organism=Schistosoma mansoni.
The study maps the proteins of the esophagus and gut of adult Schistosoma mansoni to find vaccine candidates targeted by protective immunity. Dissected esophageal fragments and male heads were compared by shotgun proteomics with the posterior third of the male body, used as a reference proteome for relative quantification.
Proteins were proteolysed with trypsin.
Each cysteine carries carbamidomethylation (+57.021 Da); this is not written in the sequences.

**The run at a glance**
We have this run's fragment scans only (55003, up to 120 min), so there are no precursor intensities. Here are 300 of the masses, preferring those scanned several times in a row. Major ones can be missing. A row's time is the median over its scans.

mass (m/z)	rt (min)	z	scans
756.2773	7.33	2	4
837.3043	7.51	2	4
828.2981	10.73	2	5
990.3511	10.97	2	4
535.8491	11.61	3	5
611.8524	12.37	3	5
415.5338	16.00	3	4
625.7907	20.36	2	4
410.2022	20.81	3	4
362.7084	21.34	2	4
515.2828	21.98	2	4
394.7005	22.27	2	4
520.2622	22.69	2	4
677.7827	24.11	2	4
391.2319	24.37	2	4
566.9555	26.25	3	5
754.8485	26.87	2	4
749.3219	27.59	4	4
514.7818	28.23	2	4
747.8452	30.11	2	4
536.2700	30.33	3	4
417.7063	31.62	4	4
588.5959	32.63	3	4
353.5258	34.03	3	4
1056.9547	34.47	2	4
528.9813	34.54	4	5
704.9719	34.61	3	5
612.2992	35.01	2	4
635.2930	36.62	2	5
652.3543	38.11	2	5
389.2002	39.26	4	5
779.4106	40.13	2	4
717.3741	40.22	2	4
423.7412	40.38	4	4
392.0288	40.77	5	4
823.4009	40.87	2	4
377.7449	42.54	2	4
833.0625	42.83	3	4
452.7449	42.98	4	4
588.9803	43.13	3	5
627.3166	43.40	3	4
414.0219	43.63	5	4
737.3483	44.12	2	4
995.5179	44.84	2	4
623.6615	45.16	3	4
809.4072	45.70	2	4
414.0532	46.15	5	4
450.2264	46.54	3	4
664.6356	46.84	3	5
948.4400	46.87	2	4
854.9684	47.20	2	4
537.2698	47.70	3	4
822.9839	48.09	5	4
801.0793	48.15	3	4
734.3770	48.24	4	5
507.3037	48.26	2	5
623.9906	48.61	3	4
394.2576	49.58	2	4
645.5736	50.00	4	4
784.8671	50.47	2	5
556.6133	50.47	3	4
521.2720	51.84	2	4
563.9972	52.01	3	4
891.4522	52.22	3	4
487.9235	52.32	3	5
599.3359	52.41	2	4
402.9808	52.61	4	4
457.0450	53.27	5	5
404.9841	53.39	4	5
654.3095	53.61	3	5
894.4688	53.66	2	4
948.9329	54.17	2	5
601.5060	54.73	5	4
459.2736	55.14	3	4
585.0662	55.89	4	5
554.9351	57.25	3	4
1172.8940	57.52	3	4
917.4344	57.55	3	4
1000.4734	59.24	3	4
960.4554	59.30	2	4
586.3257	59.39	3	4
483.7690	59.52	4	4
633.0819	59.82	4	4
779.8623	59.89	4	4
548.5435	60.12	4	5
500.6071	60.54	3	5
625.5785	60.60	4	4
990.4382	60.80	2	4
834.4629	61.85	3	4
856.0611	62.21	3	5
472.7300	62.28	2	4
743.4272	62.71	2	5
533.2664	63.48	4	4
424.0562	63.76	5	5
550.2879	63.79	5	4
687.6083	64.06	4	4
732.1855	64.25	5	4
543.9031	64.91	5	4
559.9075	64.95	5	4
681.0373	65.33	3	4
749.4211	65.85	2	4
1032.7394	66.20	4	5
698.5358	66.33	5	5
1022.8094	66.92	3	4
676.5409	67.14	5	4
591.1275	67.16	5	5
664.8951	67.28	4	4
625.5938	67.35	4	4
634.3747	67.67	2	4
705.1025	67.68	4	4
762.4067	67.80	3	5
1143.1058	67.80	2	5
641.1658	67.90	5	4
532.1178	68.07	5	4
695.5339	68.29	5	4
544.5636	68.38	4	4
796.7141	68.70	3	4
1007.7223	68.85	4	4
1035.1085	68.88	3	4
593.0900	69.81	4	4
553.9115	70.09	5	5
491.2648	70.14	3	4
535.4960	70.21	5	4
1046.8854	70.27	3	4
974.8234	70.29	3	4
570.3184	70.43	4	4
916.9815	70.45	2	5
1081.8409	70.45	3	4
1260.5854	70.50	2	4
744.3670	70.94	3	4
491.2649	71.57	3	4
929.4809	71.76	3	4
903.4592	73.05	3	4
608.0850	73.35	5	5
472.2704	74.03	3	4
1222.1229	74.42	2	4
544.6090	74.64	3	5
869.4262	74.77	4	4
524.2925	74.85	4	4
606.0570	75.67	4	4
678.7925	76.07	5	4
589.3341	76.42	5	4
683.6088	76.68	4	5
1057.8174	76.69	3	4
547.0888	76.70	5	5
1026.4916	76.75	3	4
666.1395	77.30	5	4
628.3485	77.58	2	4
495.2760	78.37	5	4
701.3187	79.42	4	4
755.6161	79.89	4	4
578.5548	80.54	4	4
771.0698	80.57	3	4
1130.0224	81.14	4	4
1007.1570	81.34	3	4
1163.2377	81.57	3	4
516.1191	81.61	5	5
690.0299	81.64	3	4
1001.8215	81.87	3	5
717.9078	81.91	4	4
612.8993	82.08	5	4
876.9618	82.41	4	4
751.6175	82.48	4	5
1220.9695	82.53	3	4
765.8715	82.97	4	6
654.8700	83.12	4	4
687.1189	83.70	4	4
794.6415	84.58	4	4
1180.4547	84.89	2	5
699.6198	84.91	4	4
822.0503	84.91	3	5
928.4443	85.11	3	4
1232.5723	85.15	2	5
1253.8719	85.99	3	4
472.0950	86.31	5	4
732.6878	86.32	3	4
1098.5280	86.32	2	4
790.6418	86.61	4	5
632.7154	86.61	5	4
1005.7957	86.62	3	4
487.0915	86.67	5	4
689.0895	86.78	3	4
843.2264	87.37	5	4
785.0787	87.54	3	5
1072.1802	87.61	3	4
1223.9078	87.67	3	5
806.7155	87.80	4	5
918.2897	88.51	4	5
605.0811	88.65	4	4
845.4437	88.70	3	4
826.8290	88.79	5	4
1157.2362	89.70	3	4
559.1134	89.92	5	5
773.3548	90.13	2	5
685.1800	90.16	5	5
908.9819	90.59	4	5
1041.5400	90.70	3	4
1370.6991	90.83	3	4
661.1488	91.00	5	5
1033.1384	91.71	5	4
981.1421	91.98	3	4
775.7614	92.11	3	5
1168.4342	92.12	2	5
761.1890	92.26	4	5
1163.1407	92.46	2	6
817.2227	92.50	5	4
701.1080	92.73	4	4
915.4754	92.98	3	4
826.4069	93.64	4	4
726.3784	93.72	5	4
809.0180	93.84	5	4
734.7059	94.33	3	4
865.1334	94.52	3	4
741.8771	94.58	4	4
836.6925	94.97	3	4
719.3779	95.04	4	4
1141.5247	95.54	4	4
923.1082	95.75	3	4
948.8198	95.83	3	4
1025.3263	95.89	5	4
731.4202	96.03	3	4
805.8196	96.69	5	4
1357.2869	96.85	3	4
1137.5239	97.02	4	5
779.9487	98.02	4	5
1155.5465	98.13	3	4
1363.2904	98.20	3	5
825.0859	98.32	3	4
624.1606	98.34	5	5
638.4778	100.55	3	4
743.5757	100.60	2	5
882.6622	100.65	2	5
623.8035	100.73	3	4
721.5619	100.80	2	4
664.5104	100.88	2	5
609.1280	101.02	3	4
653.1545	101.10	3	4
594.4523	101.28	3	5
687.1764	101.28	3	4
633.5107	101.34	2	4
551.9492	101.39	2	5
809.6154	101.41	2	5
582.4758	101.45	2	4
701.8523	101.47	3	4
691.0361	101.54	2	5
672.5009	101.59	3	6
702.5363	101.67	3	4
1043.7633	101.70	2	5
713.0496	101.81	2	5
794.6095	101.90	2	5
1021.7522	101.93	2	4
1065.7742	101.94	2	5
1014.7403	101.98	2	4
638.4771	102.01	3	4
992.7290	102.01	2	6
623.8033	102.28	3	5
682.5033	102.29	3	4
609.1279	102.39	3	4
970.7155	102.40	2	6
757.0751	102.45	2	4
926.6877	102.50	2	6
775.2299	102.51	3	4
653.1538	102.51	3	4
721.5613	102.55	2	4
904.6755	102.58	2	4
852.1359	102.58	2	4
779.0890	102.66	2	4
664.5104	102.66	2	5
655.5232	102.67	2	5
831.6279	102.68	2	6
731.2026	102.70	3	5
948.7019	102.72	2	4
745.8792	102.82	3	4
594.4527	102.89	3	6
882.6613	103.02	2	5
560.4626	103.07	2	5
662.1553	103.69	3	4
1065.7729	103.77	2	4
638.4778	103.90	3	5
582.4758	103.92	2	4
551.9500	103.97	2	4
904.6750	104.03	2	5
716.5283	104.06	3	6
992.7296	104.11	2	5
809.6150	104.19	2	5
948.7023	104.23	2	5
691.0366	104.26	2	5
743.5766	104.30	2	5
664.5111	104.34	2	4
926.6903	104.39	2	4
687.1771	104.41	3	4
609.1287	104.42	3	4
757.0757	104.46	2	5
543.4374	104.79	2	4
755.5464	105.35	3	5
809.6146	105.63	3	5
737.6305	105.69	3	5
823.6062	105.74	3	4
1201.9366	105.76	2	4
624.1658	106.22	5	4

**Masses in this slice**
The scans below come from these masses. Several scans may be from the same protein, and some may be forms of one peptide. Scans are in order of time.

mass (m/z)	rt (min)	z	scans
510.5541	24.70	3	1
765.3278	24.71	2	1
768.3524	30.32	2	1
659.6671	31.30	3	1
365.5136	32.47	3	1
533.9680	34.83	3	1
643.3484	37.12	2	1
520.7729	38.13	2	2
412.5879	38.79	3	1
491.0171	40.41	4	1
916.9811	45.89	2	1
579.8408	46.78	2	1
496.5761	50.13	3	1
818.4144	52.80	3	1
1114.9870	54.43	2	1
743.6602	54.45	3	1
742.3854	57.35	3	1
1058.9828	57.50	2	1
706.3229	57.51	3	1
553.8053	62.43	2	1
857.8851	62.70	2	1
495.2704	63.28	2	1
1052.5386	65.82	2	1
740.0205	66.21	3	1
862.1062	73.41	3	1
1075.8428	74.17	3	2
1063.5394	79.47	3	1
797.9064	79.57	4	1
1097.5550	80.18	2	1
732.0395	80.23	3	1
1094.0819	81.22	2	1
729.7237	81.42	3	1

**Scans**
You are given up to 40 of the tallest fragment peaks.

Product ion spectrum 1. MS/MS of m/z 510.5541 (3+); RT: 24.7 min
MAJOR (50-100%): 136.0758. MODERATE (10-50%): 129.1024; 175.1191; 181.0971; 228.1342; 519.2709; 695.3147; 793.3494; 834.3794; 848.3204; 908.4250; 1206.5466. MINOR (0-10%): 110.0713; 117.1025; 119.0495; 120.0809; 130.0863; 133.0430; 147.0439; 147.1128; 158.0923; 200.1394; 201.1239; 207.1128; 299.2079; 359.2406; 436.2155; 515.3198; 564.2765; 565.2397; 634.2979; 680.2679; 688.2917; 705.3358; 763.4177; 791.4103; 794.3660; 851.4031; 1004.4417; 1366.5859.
Peak labels: {"175.12": "y1 +R", "359.24": "y3 +AI", "519.27": "y4 +C", "634.30": "y5 +D", "705.34": "y6 +A", "834.38": "y7 +E", "1206.55": "y10 +TDR", "1366.59": "y11 +C", "158.09": "y1-NH3", "133.04": "C(cam) immonium", "136.08": "Y immonium"}
Interpretation: YCTDREADCAIR (very strong)

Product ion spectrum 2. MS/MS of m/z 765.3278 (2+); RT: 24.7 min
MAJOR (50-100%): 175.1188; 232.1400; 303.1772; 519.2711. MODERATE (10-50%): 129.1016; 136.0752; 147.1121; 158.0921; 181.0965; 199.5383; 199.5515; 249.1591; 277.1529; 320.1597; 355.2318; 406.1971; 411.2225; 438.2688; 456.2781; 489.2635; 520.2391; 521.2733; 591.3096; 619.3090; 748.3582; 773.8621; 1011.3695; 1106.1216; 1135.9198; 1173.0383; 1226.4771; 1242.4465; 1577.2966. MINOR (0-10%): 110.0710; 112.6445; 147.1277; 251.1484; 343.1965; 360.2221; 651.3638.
Peak labels: {"175.12": "y1 +R", "519.27": "y4 +CAI", "1011.37": "b8", "1242.45": "b10 +CA", "158.09": "y1-NH3", "136.08": "Y immonium"}
Interpretation: YCTDREADCAIR (strong)

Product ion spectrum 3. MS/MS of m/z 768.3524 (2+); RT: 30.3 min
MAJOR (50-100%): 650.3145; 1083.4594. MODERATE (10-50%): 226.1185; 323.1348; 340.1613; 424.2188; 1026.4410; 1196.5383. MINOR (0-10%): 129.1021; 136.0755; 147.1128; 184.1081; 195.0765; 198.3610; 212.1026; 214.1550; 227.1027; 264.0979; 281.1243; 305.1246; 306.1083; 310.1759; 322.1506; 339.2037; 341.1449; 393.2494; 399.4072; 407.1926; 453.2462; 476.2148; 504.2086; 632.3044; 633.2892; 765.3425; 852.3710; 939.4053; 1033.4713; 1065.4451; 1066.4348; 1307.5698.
Peak labels: {"147.11": "y1 +K", "310.18": "y2 +Y", "424.22": "y3 +N", "650.31": "y5 +PE", "765.34": "y6 +D", "852.37": "y7 +S", "939.41": "y8 +S", "1026.44": "y9 +S", "1083.46": "y10 +G", "1196.54": "y11 +I", "212.10": "b2 +NP", "340.16": "b3 +Q", "453.25": "b4 +I", "129.10": "y1-H2O", "407.19": "y3-NH3", "632.30": "y5-H2O", "633.29": "y5-NH3", "1065.45": "y10-H2O", "1066.43": "y10-NH3", "1307.57": "y12-NH3", "195.08": "b2-NH3", "322.15": "b3-H2O", "323.13": "b3-NH3", "184.11": "a2", "226.12": "int. PQ", "227.10": "int. PE", "339.20": "int. PQI", "341.14": "int. PEN", "504.21": "int. PENY", "136.08": "Y immonium"}
Interpretation: NPQIGSSSDPENYK (very strong)

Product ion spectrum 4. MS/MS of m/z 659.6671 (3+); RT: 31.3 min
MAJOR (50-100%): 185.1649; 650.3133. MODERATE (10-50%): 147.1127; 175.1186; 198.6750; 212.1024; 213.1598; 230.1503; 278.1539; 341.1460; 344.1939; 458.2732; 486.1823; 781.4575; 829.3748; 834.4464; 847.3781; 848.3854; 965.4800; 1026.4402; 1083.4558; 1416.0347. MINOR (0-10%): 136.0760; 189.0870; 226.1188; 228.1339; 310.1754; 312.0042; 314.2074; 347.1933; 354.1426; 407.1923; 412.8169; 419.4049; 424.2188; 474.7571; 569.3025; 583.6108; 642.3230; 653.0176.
Relative to scan 3, this peptide measures about 441.29 Da heavier. Shared peaks include scan 3's y1, y2, y3, y5, y9 and y10. Shifted by that mass: that scan's b3 to 781.46 (b7 here).
Peak labels: {"147.11": "y1 +K", "310.18": "y2 +Y", "424.22": "y3 +N", "650.31": "y5 +PE", "1026.44": "y9", "1083.46": "y10 +G", "213.16": "b2 +LV", "314.21": "b3 +T", "781.46": "b7", "407.19": "y3-NH3", "185.16": "a2", "212.10": "int. NP", "226.12": "int. PQ", "230.15": "int. TK", "341.15": "int. PEN", "344.19": "int. TKN", "136.08": "Y immonium"}
Interpretation: LVTKNPQIGSSSDPENYK (very strong)

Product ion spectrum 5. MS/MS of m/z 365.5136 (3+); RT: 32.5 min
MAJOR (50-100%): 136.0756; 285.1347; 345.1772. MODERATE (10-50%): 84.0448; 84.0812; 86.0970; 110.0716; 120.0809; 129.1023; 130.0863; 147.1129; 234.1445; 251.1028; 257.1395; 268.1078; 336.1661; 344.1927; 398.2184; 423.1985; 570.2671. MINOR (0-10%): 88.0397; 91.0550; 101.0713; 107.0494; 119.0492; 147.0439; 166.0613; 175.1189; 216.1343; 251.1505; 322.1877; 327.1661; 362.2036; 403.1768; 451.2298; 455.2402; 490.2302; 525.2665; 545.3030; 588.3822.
Peak labels: {"147.11": "y1 +K", "234.14": "y2 +S", "362.20": "y3 +Q", "525.27": "y4 +Y", "285.13": "b2 +FH", "398.22": "b3 +I", "455.24": "b4 +G", "570.27": "b5 +D", "129.10": "y1-H2O", "130.09": "y1-NH3", "216.13": "y2-H2O", "344.19": "y3-H2O", "345.18": "y3-NH3", "257.14": "a2", "251.15": "int. HI", "423.20": "int. HIGD", "84.04": "Q-NH3 immonium", "84.08": "K-NH3 immonium", "86.10": "L/I immonium", "88.04": "D immonium", "101.07": "Q immonium", "110.07": "H immonium", "120.08": "F immonium", "136.08": "Y immonium"}
Interpretation: FHIGDYQSK (very strong)

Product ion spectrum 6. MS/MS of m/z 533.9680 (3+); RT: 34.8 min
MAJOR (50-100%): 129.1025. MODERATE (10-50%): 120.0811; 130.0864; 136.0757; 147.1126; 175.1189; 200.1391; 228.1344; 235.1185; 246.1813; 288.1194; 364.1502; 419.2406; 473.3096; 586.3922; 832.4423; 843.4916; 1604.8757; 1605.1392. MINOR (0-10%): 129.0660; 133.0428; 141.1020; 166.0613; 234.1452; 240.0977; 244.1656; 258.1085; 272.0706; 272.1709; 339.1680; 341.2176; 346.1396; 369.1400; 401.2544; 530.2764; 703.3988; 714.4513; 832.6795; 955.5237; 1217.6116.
Peak labels: {"147.11": "y1 +K", "246.18": "y2 +V", "473.31": "y4 +NI", "586.39": "y5 +I", "714.45": "y6 +Q", "843.49": "y7 +E", "530.28": "b4", "129.10": "y1-H2O", "130.09": "y1-NH3", "341.22": "int. INI", "133.04": "C(cam) immonium"}
Interpretation: IKQCVQEQINIVK (very strong)

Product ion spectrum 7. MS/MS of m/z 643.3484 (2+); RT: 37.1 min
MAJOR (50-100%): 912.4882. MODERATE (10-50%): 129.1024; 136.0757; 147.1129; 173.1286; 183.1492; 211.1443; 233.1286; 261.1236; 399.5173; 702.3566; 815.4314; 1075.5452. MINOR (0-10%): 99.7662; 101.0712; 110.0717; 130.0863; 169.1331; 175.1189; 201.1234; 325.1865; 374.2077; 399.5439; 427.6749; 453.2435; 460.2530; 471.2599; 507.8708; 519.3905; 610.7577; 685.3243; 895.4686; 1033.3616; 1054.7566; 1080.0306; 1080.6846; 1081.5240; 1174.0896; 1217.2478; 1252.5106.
Peak labels: {"147.11": "y1 +K", "460.25": "y4 +NAQ", "702.36": "y6 +NQ", "815.43": "y7 +I", "912.49": "y8 +P", "1075.55": "y9 +Y", "211.14": "b2 +LP", "374.21": "b3 +Y", "471.26": "b4 +P", "129.10": "y1-H2O", "130.09": "y1-NH3", "685.32": "y6-NH3", "895.47": "y8-NH3", "453.24": "b4-H2O", "183.15": "a2", "233.13": "int. PY-CO", "261.12": "int. PY", "325.19": "int. PIN", "101.07": "Q immonium", "136.08": "Y immonium"}
Interpretation: LPYPINQNAQK (very strong)

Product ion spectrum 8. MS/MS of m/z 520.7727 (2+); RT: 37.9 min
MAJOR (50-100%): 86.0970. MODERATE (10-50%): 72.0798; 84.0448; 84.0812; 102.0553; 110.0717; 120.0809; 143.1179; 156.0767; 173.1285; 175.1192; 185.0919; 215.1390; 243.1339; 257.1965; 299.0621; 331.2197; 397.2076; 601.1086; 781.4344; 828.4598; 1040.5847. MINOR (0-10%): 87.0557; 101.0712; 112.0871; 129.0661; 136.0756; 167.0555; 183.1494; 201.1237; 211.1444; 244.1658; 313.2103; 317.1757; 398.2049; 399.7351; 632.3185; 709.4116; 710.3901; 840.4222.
Peak labels: {"156.08": "y1 +H", "398.20": "y3 +IE", "840.42": "y8", "201.12": "b2 +SL", "173.13": "a2", "84.04": "E-H2O immonium", "86.10": "L/I immonium", "87.06": "N immonium", "102.06": "E immonium", "110.07": "H immonium"}
Interpretation: SLGSNIAIEH (strong)

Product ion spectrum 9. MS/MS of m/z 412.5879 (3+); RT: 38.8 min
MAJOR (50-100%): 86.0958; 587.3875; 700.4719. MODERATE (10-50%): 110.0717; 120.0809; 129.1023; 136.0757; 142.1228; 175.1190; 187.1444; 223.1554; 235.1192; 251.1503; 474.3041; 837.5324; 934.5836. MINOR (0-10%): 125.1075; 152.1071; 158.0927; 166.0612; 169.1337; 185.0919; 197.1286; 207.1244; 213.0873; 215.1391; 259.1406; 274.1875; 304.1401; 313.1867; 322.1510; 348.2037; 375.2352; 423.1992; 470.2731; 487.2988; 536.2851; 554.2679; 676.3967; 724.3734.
Peak labels: {"175.12": "y1 +R", "375.24": "y3 +VT", "474.30": "y4 +V", "587.39": "y5 +I", "700.47": "y6 +I", "837.53": "y7 +H", "934.58": "y8 +P", "215.14": "b2 +LT", "536.29": "b5 +SPH", "158.09": "y1-NH3", "259.14": "y2-NH3", "197.13": "b2-H2O", "187.14": "a2", "185.09": "int. SP", "207.12": "int. PH-CO", "223.16": "int. HI-CO", "235.12": "int. PH", "251.15": "int. HI", "304.14": "int. SPH-H2O", "322.15": "int. SPH", "348.20": "int. PHI", "423.20": "int. TSPH", "86.10": "L/I immonium", "110.07": "H immonium"}
Interpretation: LTSPHIIVVTR (very strong)

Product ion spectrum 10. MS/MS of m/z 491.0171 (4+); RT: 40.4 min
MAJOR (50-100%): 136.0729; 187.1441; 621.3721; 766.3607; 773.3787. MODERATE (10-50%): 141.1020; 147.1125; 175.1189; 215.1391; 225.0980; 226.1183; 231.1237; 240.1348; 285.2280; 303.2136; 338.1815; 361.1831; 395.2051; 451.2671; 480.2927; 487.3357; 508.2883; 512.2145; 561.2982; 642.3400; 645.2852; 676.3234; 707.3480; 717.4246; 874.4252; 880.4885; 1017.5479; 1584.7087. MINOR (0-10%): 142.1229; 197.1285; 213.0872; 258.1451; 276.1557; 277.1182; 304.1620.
Peak labels: {"147.11": "y1 +K", "303.21": "y2 +R", "561.30": "y4 +EE", "676.32": "y5 +D", "773.38": "y6 +P", "874.43": "y7 +T", "258.15": "b3 +GIS", "395.21": "b4 +H", "508.29": "b5 +I", "621.37": "b6 +I", "240.13": "b3-H2O", "480.29": "a5", "338.18": "int. ISH", "451.27": "int. ISHI"}
Interpretation: GISHIIPQQLTPDEERK (very strong)

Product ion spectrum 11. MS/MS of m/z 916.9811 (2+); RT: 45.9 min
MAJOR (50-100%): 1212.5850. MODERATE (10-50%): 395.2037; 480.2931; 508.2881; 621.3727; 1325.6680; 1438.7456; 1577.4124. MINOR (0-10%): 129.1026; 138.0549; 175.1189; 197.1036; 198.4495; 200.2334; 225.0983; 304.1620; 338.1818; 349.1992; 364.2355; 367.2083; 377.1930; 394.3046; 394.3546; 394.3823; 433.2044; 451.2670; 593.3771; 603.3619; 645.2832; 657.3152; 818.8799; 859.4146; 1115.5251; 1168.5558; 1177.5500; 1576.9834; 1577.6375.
Compared with scan 10, this peptide measures about 128.09 Da lighter. Recurring here: that scan's b4, b5 and b6. Moved by the same mass: that scan's y2 to 175.12 (y1 here), y4 to 433.20 (y3 here), y6 to 645.28 (y5 here).
Peak labels: {"175.12": "y1 +R", "304.16": "y2 +E", "433.20": "y3 +E", "645.28": "y5 +PD", "859.41": "y7 +LT", "1115.53": "y9 +QQ", "1212.59": "y10 +P", "1325.67": "y11 +I", "1438.75": "y12 +I", "395.20": "b4", "508.29": "b5 +I", "621.37": "b6 +I", "377.19": "b4-H2O", "603.36": "b6-H2O", "367.21": "a4", "480.29": "a5", "593.38": "a6", "197.10": "int. SH-CO", "225.10": "int. SH", "338.18": "int. ISH", "364.24": "int. HII", "451.27": "int. ISHI"}
Interpretation: GISHIIPQQLTPDEER (very strong)

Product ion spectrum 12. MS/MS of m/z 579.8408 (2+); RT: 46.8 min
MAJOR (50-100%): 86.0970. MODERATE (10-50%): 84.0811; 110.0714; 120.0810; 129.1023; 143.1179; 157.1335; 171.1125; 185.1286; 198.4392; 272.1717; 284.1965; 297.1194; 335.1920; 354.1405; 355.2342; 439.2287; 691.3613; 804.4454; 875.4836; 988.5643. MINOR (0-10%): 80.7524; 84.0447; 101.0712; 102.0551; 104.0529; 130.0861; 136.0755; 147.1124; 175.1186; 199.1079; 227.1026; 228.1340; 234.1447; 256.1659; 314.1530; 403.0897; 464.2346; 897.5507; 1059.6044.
Peak labels: {"147.11": "y1 +K", "234.14": "y2 +S", "335.19": "y3 +T", "464.23": "y4 +E", "691.36": "y6 +LN", "804.45": "y7 +I", "875.48": "y8 +A", "988.56": "y9 +I", "1059.60": "y10 +A", "171.11": "b2 +VA", "284.20": "b3 +I", "355.23": "b4 +A", "129.10": "y1-H2O", "130.09": "y1-NH3", "143.12": "a2", "157.13": "int. AI-CO", "185.13": "int. AI", "228.13": "int. LN", "256.17": "int. AIA", "84.04": "E-H2O immonium", "84.08": "K-NH3 immonium", "86.10": "L/I immonium", "102.06": "E immonium"}
Interpretation: VAIAILNETSK (very strong)

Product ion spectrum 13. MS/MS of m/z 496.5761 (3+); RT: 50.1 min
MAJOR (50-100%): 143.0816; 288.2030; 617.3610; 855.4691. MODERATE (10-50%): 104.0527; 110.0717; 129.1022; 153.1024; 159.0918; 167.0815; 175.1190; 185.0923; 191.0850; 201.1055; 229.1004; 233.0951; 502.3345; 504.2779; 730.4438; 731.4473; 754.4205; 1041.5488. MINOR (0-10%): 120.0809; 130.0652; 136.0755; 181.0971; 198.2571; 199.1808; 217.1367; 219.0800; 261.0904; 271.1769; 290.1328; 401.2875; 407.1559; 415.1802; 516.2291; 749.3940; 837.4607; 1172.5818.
Peak labels: {"175.12": "y1 +R", "288.20": "y2 +I", "401.29": "y3 +L", "502.33": "y4 +T", "617.36": "y5 +D", "754.42": "y6 +H", "855.47": "y7 +T", "1041.55": "y8 +W", "1172.58": "y9 +M", "219.08": "b2 +SM", "271.18": "y2-NH3", "837.46": "y7-H2O", "191.09": "a2", "201.11": "int. MP-CO", "229.10": "int. MP", "415.18": "int. PMW", "516.23": "int. PMWT", "104.05": "M immonium", "110.07": "H immonium", "159.09": "W immonium"}
Interpretation: SMPMWTHDTLIR (very strong)

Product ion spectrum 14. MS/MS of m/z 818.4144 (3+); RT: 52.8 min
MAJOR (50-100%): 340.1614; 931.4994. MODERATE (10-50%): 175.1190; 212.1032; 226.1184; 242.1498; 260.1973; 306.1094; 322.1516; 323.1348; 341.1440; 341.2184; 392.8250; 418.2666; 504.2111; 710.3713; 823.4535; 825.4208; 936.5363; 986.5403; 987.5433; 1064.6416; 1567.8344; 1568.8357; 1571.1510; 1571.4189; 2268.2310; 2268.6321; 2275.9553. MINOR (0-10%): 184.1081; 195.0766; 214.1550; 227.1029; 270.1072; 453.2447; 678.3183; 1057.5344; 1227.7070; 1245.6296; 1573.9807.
Against scan 3, this peptide measures about 917.53 Da heavier. Shared peaks include scan 3's b2, b3 and b4. Shifted by that mass: that scan's y1 to 1064.64 (y9 here), y2 to 1227.71 (y10 here), y5 to 1567.83 (y13 here).
Peak labels: {"260.20": "y2 +IK", "418.27": "y4 +SA", "710.37": "y6 +YE", "823.45": "y7 +I", "936.54": "y8 +L", "1064.64": "y9 +K", "1227.71": "y10 +Y", "1567.83": "y13 +PEN", "1057.53": "y19++", "212.10": "b2 +NP", "340.16": "b3 +Q", "453.24": "b4 +I", "195.08": "b2-NH3", "322.15": "b3-H2O", "323.13": "b3-NH3", "184.11": "a2", "214.16": "int. QI-CO", "226.12": "int. PQ", "227.10": "int. PE", "242.15": "int. QI", "341.14": "int. PEN", "504.21": "int. PENY", "1568.84": "y13 13C"}
Interpretation: NPQIGSSSDPENYKLIYESAIK (very strong)

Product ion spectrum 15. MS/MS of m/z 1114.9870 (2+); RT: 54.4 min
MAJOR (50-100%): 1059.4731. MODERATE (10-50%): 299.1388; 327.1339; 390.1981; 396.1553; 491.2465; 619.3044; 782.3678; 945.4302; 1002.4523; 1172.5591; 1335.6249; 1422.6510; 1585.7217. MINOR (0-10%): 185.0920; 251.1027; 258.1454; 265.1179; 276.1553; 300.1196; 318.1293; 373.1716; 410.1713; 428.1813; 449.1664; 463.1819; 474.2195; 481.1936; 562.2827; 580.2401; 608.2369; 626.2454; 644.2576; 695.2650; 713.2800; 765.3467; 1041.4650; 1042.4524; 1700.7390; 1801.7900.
Peak labels: {"276.16": "y2 +EK", "390.20": "y3 +N", "491.25": "y4 +T", "562.28": "y5 +A", "619.30": "y6 +G", "782.37": "y7 +Y", "945.43": "y8 +Y", "1002.45": "y9 +G", "1059.47": "y10 +G", "1172.56": "y11 +I", "1335.62": "y12 +Y", "1422.65": "y13 +S", "1585.72": "y14 +Y", "1700.74": "y15 +D", "1801.79": "y16 +T", "327.13": "b2 +YY", "428.18": "b3 +T", "644.26": "b5 +TD", "258.15": "y2-H2O", "373.17": "y3-NH3", "474.22": "y4-NH3", "765.35": "y7-NH3", "1041.47": "y10-H2O", "1042.45": "y10-NH3", "410.17": "b3-H2O", "626.25": "b5-H2O", "299.14": "a2", "251.10": "int. YS", "265.12": "int. YT", "300.12": "int. TTD-H2O", "318.13": "int. TTD", "481.19": "int. YTTD"}
Interpretation: YYTTDYSYIGGYYGATNEK (very strong)

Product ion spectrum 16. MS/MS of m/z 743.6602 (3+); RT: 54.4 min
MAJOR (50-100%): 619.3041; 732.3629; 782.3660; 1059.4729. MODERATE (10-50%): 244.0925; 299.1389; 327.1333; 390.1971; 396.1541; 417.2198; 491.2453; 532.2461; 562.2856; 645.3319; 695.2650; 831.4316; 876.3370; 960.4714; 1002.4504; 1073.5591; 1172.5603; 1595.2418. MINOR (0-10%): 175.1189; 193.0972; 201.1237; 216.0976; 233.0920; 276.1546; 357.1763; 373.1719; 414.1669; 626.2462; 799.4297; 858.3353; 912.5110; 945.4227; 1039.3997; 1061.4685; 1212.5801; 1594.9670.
The same neutral mass as scan 15, in a different charge state and at about the same time. The peaks in common include scan 15's y4, y5, y6, y7, y8, y9, y10 and y11.
Peak labels: {"276.15": "y2 +EK", "390.20": "y3 +N", "491.25": "y4 +T", "562.29": "y5 +A", "619.30": "y6 +G", "782.37": "y7 +Y", "945.42": "y8 +Y", "1002.45": "y9 +G", "1059.47": "y10 +G", "1172.56": "y11 +I", "327.13": "b2 +YY", "373.17": "y3-NH3", "626.25": "b5-H2O", "876.34": "b7-H2O", "1039.40": "b8-H2O", "299.14": "a2", "216.10": "int. TN", "244.09": "int. NE", "396.15": "int. YSY-H2O", "414.17": "int. YSY"}
Interpretation: YYTTDYSYIGGYYGATNEK (very strong)

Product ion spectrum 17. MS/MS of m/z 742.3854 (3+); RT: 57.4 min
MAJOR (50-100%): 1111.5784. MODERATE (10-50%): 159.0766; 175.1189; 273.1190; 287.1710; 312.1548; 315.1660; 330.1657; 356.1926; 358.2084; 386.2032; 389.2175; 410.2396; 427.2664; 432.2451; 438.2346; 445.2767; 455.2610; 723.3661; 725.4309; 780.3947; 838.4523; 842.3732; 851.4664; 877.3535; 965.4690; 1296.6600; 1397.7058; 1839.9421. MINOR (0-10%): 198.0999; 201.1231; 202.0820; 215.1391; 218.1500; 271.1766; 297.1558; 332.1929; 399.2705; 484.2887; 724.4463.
Peak labels: {"218.15": "y2 +AK", "332.19": "y3 +N", "445.28": "y4 +L", "723.37": "y6 +YD", "851.47": "y7 +K", "1111.58": "y9 +PY", "1296.66": "y11 +GQ", "1397.71": "y12 +T", "1839.94": "y16", "159.08": "b2 +AS", "273.12": "b4 +GG", "386.20": "b5 +I", "201.12": "y2-NH3", "315.17": "y3-NH3", "427.27": "y4-H2O", "358.21": "a5", "202.08": "int. SGG", "215.14": "int. LT", "312.15": "int. LTD-H2O", "330.17": "int. LTD", "389.22": "int. PYK", "780.39": "int. PYKYDL"}
Interpretation: ASGGILTDLTGQPYKYDLNAK (very strong)

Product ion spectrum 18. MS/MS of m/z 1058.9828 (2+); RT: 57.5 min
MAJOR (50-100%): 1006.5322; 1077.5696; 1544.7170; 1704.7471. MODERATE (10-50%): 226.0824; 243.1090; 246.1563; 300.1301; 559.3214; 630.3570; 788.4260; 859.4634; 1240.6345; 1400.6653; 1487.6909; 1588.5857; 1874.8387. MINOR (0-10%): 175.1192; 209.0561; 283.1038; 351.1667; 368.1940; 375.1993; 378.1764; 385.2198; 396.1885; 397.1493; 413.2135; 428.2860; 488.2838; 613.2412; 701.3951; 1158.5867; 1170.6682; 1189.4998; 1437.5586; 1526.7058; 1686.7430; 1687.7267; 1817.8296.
Peak labels: {"175.12": "y1 +R", "246.16": "y2 +A", "375.20": "y3 +E", "488.28": "y4 +L", "559.32": "y5 +A", "630.36": "y6 +A", "701.40": "y7 +A", "788.43": "y8 +S", "859.46": "y9 +A", "1006.53": "y10 +F", "1077.57": "y11 +A", "1240.63": "y12 +Y", "1400.67": "y13 +C", "1487.69": "y14 +S", "1544.72": "y15 +G", "1704.75": "y16 +C", "1817.83": "y17 +I", "1874.84": "y18 +G", "243.11": "b2 +NQ", "300.13": "b3 +G", "413.21": "b4 +I", "1526.71": "y15-H2O", "1686.74": "y16-H2O", "1687.73": "y16-NH3", "226.08": "b2-NH3", "283.10": "b3-NH3", "396.19": "b4-NH3", "613.24": "b6-NH3", "385.22": "a4"}
Interpretation: NQGICGSCYAFASAAALEAR (very strong)

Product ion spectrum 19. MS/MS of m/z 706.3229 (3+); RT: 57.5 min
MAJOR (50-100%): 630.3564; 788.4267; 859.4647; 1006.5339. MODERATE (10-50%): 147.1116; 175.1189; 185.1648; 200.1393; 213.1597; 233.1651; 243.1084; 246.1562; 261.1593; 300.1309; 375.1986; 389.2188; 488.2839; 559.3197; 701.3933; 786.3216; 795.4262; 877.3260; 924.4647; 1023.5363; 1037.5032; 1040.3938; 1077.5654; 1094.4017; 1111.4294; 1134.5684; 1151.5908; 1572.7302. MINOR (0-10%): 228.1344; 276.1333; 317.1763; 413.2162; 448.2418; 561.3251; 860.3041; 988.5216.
Same neutral mass as scan 18, in a different charge state and at about the same time. Shared peaks include scan 18's y4, y5, y6, y7, y8, y9, y10 and y11.
Peak labels: {"175.12": "y1 +R", "246.16": "y2 +A", "375.20": "y3 +E", "488.28": "y4 +L", "559.32": "y5 +A", "630.36": "y6 +A", "701.39": "y7 +A", "788.43": "y8 +S", "859.46": "y9 +A", "1006.53": "y10 +F", "1077.57": "y11 +A", "243.11": "b2 +NQ", "300.13": "b3 +G", "413.22": "b4 +I", "877.33": "b8", "1040.39": "b9 +Y", "1111.43": "b10 +A", "988.52": "y10-H2O", "860.30": "b8-NH3", "1094.40": "b10-NH3"}
Interpretation: NQGICGSCYAFASAAALEAR (very strong)

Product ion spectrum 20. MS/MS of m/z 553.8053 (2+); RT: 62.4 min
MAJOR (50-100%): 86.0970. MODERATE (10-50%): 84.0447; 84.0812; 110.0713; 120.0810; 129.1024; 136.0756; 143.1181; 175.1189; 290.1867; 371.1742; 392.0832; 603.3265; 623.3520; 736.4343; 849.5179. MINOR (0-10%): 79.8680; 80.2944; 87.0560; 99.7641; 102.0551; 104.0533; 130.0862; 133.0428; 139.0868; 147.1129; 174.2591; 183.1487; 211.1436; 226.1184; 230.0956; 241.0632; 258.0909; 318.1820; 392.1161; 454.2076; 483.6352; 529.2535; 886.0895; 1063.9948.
Peak labels: {"175.12": "y1 +R", "623.35": "y5", "736.43": "y6 +I", "849.52": "y7 +L", "258.09": "b2 +CP", "371.17": "b3 +L", "133.04": "a1", "230.10": "a2", "183.15": "int. PL-CO", "211.14": "int. PL", "86.10": "L/I immonium", "120.08": "F immonium"}
Interpretation: CPLITSLFR (very strong)

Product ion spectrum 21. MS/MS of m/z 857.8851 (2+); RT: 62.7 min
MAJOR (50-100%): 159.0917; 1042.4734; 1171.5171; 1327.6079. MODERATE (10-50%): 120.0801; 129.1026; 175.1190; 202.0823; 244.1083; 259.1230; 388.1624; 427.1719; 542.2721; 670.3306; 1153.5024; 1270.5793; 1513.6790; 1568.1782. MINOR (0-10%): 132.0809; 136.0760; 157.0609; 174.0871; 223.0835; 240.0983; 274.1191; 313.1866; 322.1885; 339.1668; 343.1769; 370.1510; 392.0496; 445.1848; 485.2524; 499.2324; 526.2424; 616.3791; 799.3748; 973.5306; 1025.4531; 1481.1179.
Peak labels: {"175.12": "y1 +R", "322.19": "y2 +F", "485.25": "y3 +Y", "542.27": "y4 +G", "670.33": "y5 +Q", "799.37": "y6 +E", "1042.47": "y8 +WG", "1171.52": "y9 +E", "1270.58": "y10 +V", "1327.61": "y11 +G", "1513.68": "y12 +W", "202.08": "b2 +NS", "388.16": "b3 +W", "445.18": "b4 +G", "1025.45": "y8-NH3", "1153.50": "y9-H2O", "370.15": "b3-H2O", "427.17": "b4-H2O", "526.24": "b5-H2O", "174.09": "a2", "244.11": "int. WG", "274.12": "int. SW", "343.18": "int. WGV", "120.08": "F immonium", "136.08": "Y immonium", "159.09": "W immonium"}
Interpretation: NSWGVEWGEQGYFR (very strong)

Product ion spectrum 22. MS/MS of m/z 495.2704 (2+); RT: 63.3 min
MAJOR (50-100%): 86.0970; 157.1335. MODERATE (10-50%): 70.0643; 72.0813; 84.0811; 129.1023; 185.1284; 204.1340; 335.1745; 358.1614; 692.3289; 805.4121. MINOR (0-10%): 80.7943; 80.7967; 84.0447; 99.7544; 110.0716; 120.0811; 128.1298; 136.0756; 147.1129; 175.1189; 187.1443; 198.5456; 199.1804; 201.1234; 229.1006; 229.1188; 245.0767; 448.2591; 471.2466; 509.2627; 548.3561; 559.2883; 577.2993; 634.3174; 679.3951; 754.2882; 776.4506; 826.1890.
Peak labels: {"147.11": "y1 +K", "204.13": "y2 +G", "335.17": "y3 +M", "448.26": "y4 +L", "577.30": "y5 +E", "692.33": "y6 +D", "805.41": "y7 +L", "185.13": "b2 +AL", "129.10": "y1-H2O", "559.29": "y5-H2O", "157.13": "a2", "201.12": "int. LD-CO", "229.12": "int. LD", "245.08": "int. DE", "358.16": "int. LDE", "471.25": "int. LLDE", "84.04": "E-H2O immonium", "84.08": "K-NH3 immonium", "86.10": "L/I immonium"}
Interpretation: ALLDELMGK (very strong)

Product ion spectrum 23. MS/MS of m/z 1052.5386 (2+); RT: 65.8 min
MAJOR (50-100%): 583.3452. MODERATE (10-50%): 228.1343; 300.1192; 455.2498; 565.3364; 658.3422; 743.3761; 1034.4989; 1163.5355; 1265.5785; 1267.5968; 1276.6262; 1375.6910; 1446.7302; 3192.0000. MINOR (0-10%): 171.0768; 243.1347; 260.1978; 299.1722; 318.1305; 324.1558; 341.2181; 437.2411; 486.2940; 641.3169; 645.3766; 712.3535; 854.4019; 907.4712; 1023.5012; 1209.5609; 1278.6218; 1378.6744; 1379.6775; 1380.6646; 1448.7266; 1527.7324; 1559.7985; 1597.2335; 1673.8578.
Peak labels: {"260.20": "y2 +LK", "486.29": "y4 +PE", "583.35": "y5 +P", "743.38": "y6 +C", "1034.50": "y8 +YQ", "1163.54": "y9 +E", "1276.63": "y10 +L", "1375.69": "y11 +V", "1446.73": "y12 +A", "1559.80": "y13 +L", "1673.86": "y14 +N", "318.13": "b3 +STE", "658.34": "b6 +LNL", "565.34": "y5-H2O", "854.40": "y7-NH3", "171.08": "b2-H2O", "300.12": "b3-H2O", "641.32": "b6-NH3", "712.35": "b7-NH3", "228.13": "int. LN", "243.13": "int. EL", "299.17": "int. NLA", "324.16": "int. PPE", "341.22": "int. LNL", "437.24": "int. PPEL"}
Interpretation: STELNLAVLEYQCPPELK (very strong)

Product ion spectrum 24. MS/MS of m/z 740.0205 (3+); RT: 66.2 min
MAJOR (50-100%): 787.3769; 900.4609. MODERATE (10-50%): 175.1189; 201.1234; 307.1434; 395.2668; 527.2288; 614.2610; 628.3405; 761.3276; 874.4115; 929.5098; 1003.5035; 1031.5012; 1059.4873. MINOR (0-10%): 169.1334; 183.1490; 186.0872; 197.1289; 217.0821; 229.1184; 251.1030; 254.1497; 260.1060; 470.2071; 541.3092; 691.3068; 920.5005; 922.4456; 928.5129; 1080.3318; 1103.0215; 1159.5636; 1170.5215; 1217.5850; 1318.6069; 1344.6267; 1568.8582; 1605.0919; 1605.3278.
Peak labels: {"307.14": "y2 +CK", "470.21": "y3 +Y", "527.23": "y4 +G", "614.26": "y5 +S", "761.33": "y6 +F", "874.41": "y7 +L", "1059.49": "y9 +GQ", "541.31": "b5", "787.38": "b7 +MD", "900.46": "b8 +L", "1031.50": "b9 +M", "1159.56": "b10 +Q", "1170.52": "y10-NH3", "1003.50": "a9", "186.09": "int. QG", "201.12": "int. EV-CO", "229.12": "int. EV", "260.11": "int. MQ"}
Interpretation: VRGEVMDLMQGQLFSGYCK (very strong)

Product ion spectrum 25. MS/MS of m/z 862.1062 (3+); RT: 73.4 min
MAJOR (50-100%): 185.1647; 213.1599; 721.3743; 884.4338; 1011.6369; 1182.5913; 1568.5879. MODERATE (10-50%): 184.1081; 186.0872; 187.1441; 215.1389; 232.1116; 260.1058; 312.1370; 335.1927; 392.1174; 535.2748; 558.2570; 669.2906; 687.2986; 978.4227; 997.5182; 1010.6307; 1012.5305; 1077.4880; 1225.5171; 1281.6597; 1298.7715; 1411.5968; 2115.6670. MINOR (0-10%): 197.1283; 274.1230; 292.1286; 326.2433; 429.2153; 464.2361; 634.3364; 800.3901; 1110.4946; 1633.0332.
Peak labels: {"335.19": "y3 +TSK", "464.24": "y4 +E", "535.27": "y5 +A", "634.34": "y6 +V", "721.37": "y7 +S", "884.43": "y8 +Y", "997.52": "y9 +L", "1182.59": "y11 +GQ", "1281.66": "y12 +V", "213.16": "b2 +VI", "326.24": "b3 +L", "1012.53": "b9", "185.16": "a2", "186.09": "int. GQ", "292.13": "int. YQ", "429.22": "int. PMTV", "558.26": "int. PMTVE", "687.30": "int. PMTVEE"}
Interpretation: VILPMTVEEYQVGQLYSVAETSK (strong)

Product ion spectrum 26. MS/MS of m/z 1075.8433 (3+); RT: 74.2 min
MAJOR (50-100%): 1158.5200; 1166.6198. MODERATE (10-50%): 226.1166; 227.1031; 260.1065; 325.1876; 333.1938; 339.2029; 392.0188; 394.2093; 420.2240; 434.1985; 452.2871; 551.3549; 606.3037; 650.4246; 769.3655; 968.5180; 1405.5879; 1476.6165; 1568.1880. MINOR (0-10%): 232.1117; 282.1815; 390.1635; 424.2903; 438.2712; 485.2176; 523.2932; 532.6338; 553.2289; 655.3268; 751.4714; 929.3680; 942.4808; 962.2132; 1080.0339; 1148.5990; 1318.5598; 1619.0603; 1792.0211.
Peak labels: {"333.19": "y2 +WK", "420.22": "y3 +S", "606.30": "y4 +W", "769.37": "y5 +Y", "1158.52": "y8 +PEY", "1318.56": "y9 +C", "1405.59": "y10 +S", "1476.62": "y11 +A", "339.20": "b4", "452.29": "b5 +L", "551.35": "b6 +V", "650.42": "b7 +V", "751.47": "b8 +T", "968.52": "b10 +GC", "1166.62": "b12 +PT", "424.29": "a5", "226.12": "int. PQ", "227.10": "int. PE", "232.11": "int. VC-CO", "260.11": "int. VC", "282.18": "int. PAL", "325.19": "int. PQV", "390.16": "int. PEY", "485.22": "int. PQVC", "553.23": "int. PEYY", "655.33": "int. PQVCVA"}
Interpretation: LGPALVVTGCPTPQVCVASCPEYYWSWK (very strong)

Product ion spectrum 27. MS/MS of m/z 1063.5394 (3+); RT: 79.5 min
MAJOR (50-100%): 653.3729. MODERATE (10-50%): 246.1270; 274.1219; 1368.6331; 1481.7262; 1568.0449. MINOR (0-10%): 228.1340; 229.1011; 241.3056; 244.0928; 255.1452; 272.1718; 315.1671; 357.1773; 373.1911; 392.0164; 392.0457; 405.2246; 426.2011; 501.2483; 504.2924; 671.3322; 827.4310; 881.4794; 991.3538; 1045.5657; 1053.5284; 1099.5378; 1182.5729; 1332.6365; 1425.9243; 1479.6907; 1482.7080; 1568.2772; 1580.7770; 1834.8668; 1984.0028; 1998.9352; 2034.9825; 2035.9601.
Peak labels: {"272.17": "y2 +PR", "653.37": "y6", "881.48": "y8 +LD", "1053.53": "y10 +GD", "1182.57": "y11 +E", "1368.63": "y13 +GE", "1481.73": "y14 +I", "1580.78": "y15 +V", "274.12": "b2 +CI", "373.19": "b3 +V", "501.25": "b4 +Q", "255.15": "y2-NH3", "246.13": "a2", "228.13": "int. VQ", "244.09": "int. NE", "315.17": "int. VQS", "357.18": "int. LNE", "405.22": "int. PGLH", "504.29": "int. PGLHV"}
Interpretation: CIVQSLNEIFPGLHVIGEEGDLDPGNLPR (strong)

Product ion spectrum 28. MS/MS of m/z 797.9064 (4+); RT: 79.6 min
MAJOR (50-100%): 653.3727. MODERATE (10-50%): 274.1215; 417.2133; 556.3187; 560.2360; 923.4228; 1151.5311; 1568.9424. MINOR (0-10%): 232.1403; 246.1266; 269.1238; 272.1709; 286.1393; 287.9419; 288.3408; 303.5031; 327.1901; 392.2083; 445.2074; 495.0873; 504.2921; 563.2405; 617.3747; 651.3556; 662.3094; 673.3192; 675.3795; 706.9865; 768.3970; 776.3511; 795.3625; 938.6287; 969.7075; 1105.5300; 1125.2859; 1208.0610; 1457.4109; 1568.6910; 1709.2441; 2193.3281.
The same neutral mass as scan 27, at another charge and at about the same time. The peaks in common include scan 27's b2, y2 and y6.
Peak labels: {"272.17": "y2 +PR", "556.32": "y5 +GNL", "653.37": "y6 +P", "327.19": "y6++", "768.40": "y7 +D", "274.12": "b2 +CI", "246.13": "a2", "269.12": "int. PGN", "286.14": "int. GDL", "504.29": "int. PGLHV", "617.37": "int. PGLHVI"}
Interpretation: CIVQSLNEIFPGLHVIGEEGDLDPGNLPR (weak)

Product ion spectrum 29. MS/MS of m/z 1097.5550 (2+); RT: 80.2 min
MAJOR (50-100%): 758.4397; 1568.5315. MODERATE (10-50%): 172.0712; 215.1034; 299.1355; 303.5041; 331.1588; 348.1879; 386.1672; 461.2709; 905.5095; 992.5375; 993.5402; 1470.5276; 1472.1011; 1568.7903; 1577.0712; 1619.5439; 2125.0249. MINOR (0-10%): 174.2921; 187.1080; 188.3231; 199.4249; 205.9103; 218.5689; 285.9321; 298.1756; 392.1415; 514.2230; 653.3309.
Peak labels: {"348.19": "y3 +NSK", "461.27": "y4 +I", "758.44": "y7 +PSL", "905.51": "y8 +F", "992.54": "y9 +S", "215.10": "b2 +DV", "386.17": "b4 +NG", "331.16": "y3-NH3", "187.11": "a2", "172.07": "int. NG", "298.18": "int. PSL"}
Interpretation: DVNGIQEDAFLSFPSLINSK (strong)

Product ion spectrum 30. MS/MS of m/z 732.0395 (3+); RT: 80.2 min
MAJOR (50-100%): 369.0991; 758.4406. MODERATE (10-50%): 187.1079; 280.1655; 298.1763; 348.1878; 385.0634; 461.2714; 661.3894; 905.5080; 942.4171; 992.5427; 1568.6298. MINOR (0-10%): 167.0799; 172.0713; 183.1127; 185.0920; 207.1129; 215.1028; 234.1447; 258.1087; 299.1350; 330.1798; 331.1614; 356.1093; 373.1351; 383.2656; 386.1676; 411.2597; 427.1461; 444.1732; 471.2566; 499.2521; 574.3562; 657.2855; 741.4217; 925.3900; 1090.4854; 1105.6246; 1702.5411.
The same neutral mass as scan 29, in a different charge state and at about the same time. The peaks in common include scan 29's b2, b4, y3, y4, y7, y8 and y9.
Peak labels: {"234.14": "y2 +SK", "348.19": "y3 +N", "461.27": "y4 +I", "574.36": "y5 +L", "661.39": "y6 +S", "758.44": "y7 +P", "905.51": "y8 +F", "992.54": "y9 +S", "1105.62": "y10 +L", "215.10": "b2 +DV", "386.17": "b4 +NG", "499.25": "b5 +I", "942.42": "b9", "330.18": "y3-H2O", "331.16": "y3-NH3", "741.42": "y7-NH3", "925.39": "b9-NH3", "187.11": "a2", "471.26": "a5", "167.08": "int. PS-H2O", "172.07": "int. NG", "185.09": "int. PS", "258.11": "int. QE", "280.17": "int. PSL-H2O", "298.18": "int. PSL", "373.14": "int. QED", "411.26": "int. PSLI", "444.17": "int. QEDA"}
Interpretation: DVNGIQEDAFLSFPSLINSK (very strong)

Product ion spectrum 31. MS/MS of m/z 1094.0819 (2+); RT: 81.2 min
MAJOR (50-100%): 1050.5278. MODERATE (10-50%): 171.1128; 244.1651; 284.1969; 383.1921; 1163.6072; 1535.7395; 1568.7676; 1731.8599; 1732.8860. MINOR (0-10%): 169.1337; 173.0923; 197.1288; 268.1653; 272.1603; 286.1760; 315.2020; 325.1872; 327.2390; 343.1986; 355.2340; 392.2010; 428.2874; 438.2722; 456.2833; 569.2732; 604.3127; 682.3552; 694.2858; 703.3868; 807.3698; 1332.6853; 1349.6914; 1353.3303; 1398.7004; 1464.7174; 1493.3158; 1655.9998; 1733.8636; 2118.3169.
Peak labels: {"244.17": "y2 +PK", "604.31": "y5 +SCL", "703.39": "y6 +V", "1050.53": "y9 +PSY", "1163.61": "y10 +L", "1349.69": "y11 +W", "1464.72": "y12 +D", "171.11": "b2 +GI", "284.20": "b3 +L", "355.23": "b4 +A", "456.28": "b5 +T", "438.27": "b5-H2O", "327.24": "a4", "428.29": "a5", "169.13": "int. PV-CO", "173.09": "int. AT", "197.13": "int. PV", "268.17": "int. PVA", "286.18": "int. LAT", "383.19": "int. PVAD", "569.27": "int. PVADW", "682.36": "int. PVADWL", "694.29": "int. PSYVSC"}
Interpretation: GILATPVADWLPSYVSCLPK (very strong)

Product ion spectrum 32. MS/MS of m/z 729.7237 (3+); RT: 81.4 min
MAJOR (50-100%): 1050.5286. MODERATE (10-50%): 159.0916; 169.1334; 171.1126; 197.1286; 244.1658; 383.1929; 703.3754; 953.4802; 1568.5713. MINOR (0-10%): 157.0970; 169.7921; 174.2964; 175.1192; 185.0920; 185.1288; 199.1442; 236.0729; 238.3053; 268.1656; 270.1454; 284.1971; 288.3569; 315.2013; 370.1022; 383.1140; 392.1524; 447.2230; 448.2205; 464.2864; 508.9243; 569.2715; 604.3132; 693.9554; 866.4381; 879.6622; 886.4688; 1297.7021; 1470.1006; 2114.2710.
Same neutral mass as scan 31, in a different charge state and at about the same time. The peaks in common include that scan's b2, b3, y2, y5, y6 and y9.
Peak labels: {"244.17": "y2 +PK", "604.31": "y5 +SCL", "703.38": "y6 +V", "866.44": "y7 +Y", "953.48": "y8 +S", "1050.53": "y9 +P", "171.11": "b2 +GI", "284.20": "b3 +L", "157.10": "int. PS-CO", "169.13": "int. PV-CO", "185.09": "int. PS", "185.13": "int. LA", "197.13": "int. PV", "268.17": "int. PVA", "270.15": "int. ATP", "383.19": "int. PVAD", "447.22": "int. PSYV", "569.27": "int. PVADW", "159.09": "W immonium"}
Interpretation: GILATPVADWLPSYVSCLPK (strong)

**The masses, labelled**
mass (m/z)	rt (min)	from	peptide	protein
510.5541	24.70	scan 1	YCTDREADCAIR	Putative serine/arginine rich splicing factor (G4VBT2)
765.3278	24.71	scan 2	YCTDREADCAIR	Putative serine/arginine rich splicing factor (G4VBT2)
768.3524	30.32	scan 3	NPQIGSSSDPENYK	Putative l-lactate dehydrogenase (G4VRF8)
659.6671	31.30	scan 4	LVTKNPQIGSSSDPENYK	Putative l-lactate dehydrogenase (G4VRF8)
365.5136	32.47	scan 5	FHIGDYQSK	Dipeptidyl peptidase 1 (G4VG42)
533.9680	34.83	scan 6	IKQCVQEQINIVK	Putative l-lactate dehydrogenase (G4VRF8)
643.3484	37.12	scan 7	LPYPINQNAQK	3'(2'),5'-bisphosphate nucleotidase 1 (G4V7H0)
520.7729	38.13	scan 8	SLGSNIAIEH	Choline transporter-like protein (A0A5K4F551)
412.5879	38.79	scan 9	LTSPHIIVVTR	3'(2'),5'-bisphosphate nucleotidase 1 (G4V7H0)
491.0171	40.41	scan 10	GISHIIPQQLTPDEERK	Putative l-lactate dehydrogenase (G4VRF8)
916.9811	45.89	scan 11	GISHIIPQQLTPDEER	Putative l-lactate dehydrogenase (G4VRF8)
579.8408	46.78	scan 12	VAIAILNETSK	Choline transporter-like protein (A0A5K4F551)
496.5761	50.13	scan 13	SMPMWTHDTLIR	Dipeptidyl peptidase 1 (G4VG42)
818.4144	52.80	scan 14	NPQIGSSSDPENYKLIYESAIK	Putative l-lactate dehydrogenase (G4VRF8)
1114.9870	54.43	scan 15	YYTTDYSYIGGYYGATNEK	Dipeptidyl peptidase 1 (G4VG42)
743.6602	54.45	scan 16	YYTTDYSYIGGYYGATNEK	Dipeptidyl peptidase 1 (G4VG42)
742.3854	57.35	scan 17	ASGGILTDLTGQPYKYDLNAK	3'(2'),5'-bisphosphate nucleotidase 1 (G4V7H0)
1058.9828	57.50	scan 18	NQGICGSCYAFASAAALEAR	Dipeptidyl peptidase 1 (G4VG42)
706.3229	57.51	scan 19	NQGICGSCYAFASAAALEAR	Dipeptidyl peptidase 1 (G4VG42)
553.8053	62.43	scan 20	CPLITSLFR	Choline transporter-like protein (A0A5K4F551)
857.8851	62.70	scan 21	NSWGVEWGEQGYFR	Dipeptidyl peptidase 1 (G4VG42)
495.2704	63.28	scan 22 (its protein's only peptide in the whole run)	ALLDELMGK	Luc7-like protein 3 (C4Q5Y3) (rests on one peptide)
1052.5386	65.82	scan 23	STELNLAVLEYQCPPELK	3'(2'),5'-bisphosphate nucleotidase 1 (G4V7H0)
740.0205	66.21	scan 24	VRGEVMDLMQGQLFSGYCK	Putative l-lactate dehydrogenase (G4VRF8)
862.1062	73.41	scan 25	VILPMTVEEYQVGQLYSVAETSK	Phosphatidylinositol transfer protein (A0A5K4FAB3)
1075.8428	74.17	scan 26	LGPALVVTGCPTPQVCVASCPEYYWSWK	Choline transporter-like protein (A0A5K4F551)
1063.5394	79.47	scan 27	CIVQSLNEIFPGLHVIGEEGDLDPGNLPR	3'(2'),5'-bisphosphate nucleotidase 1 (G4V7H0)
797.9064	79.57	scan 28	CIVQSLNEIFPGLHVIGEEGDLDPGNLPR (uncertain)	3'(2'),5'-bisphosphate nucleotidase 1 (G4V7H0), if the peptide is right
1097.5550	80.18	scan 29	DVNGIQEDAFLSFPSLINSK	Putative l-lactate dehydrogenase (G4VRF8)
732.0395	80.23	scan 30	DVNGIQEDAFLSFPSLINSK	Putative l-lactate dehydrogenase (G4VRF8)
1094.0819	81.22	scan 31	GILATPVADWLPSYVSCLPK	3'(2'),5'-bisphosphate nucleotidase 1 (G4V7H0)
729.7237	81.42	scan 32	GILATPVADWLPSYVSCLPK	3'(2'),5'-bisphosphate nucleotidase 1 (G4V7H0)

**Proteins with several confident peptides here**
- Scans 3, 4, 6, 10, 11, 14, 24, 29 and 30: 8 peptides of Putative l-lactate dehydrogenase (G4VRF8). These scans cover residues 54-72, 206-231 and 274-323 of its 327 residues.
- Scans 5, 13, 15, 16, 18, 19 and 21: 5 peptides of Dipeptidyl peptidase 1 (G4VG42). These scans cover residues 37-45, 110-121, 241-260, 331-349 and 421-434 of its 455 residues.
- Scans 7, 9, 17, 23, 27, 31 and 32: 6 peptides of 3'(2'),5'-bisphosphate nucleotidase 1 (G4V7H0). These scans cover residues 54-100, 188-209, 270-290 and 296-315 of its 325 residues. Scan 28 may belong here too.
- Scans 8, 12, 20 and 26: 4 peptides of Choline transporter-like protein (A0A5K4F551). These scans cover residues 90-117, 345-355, 496-504 and 716-725 of its 725 residues.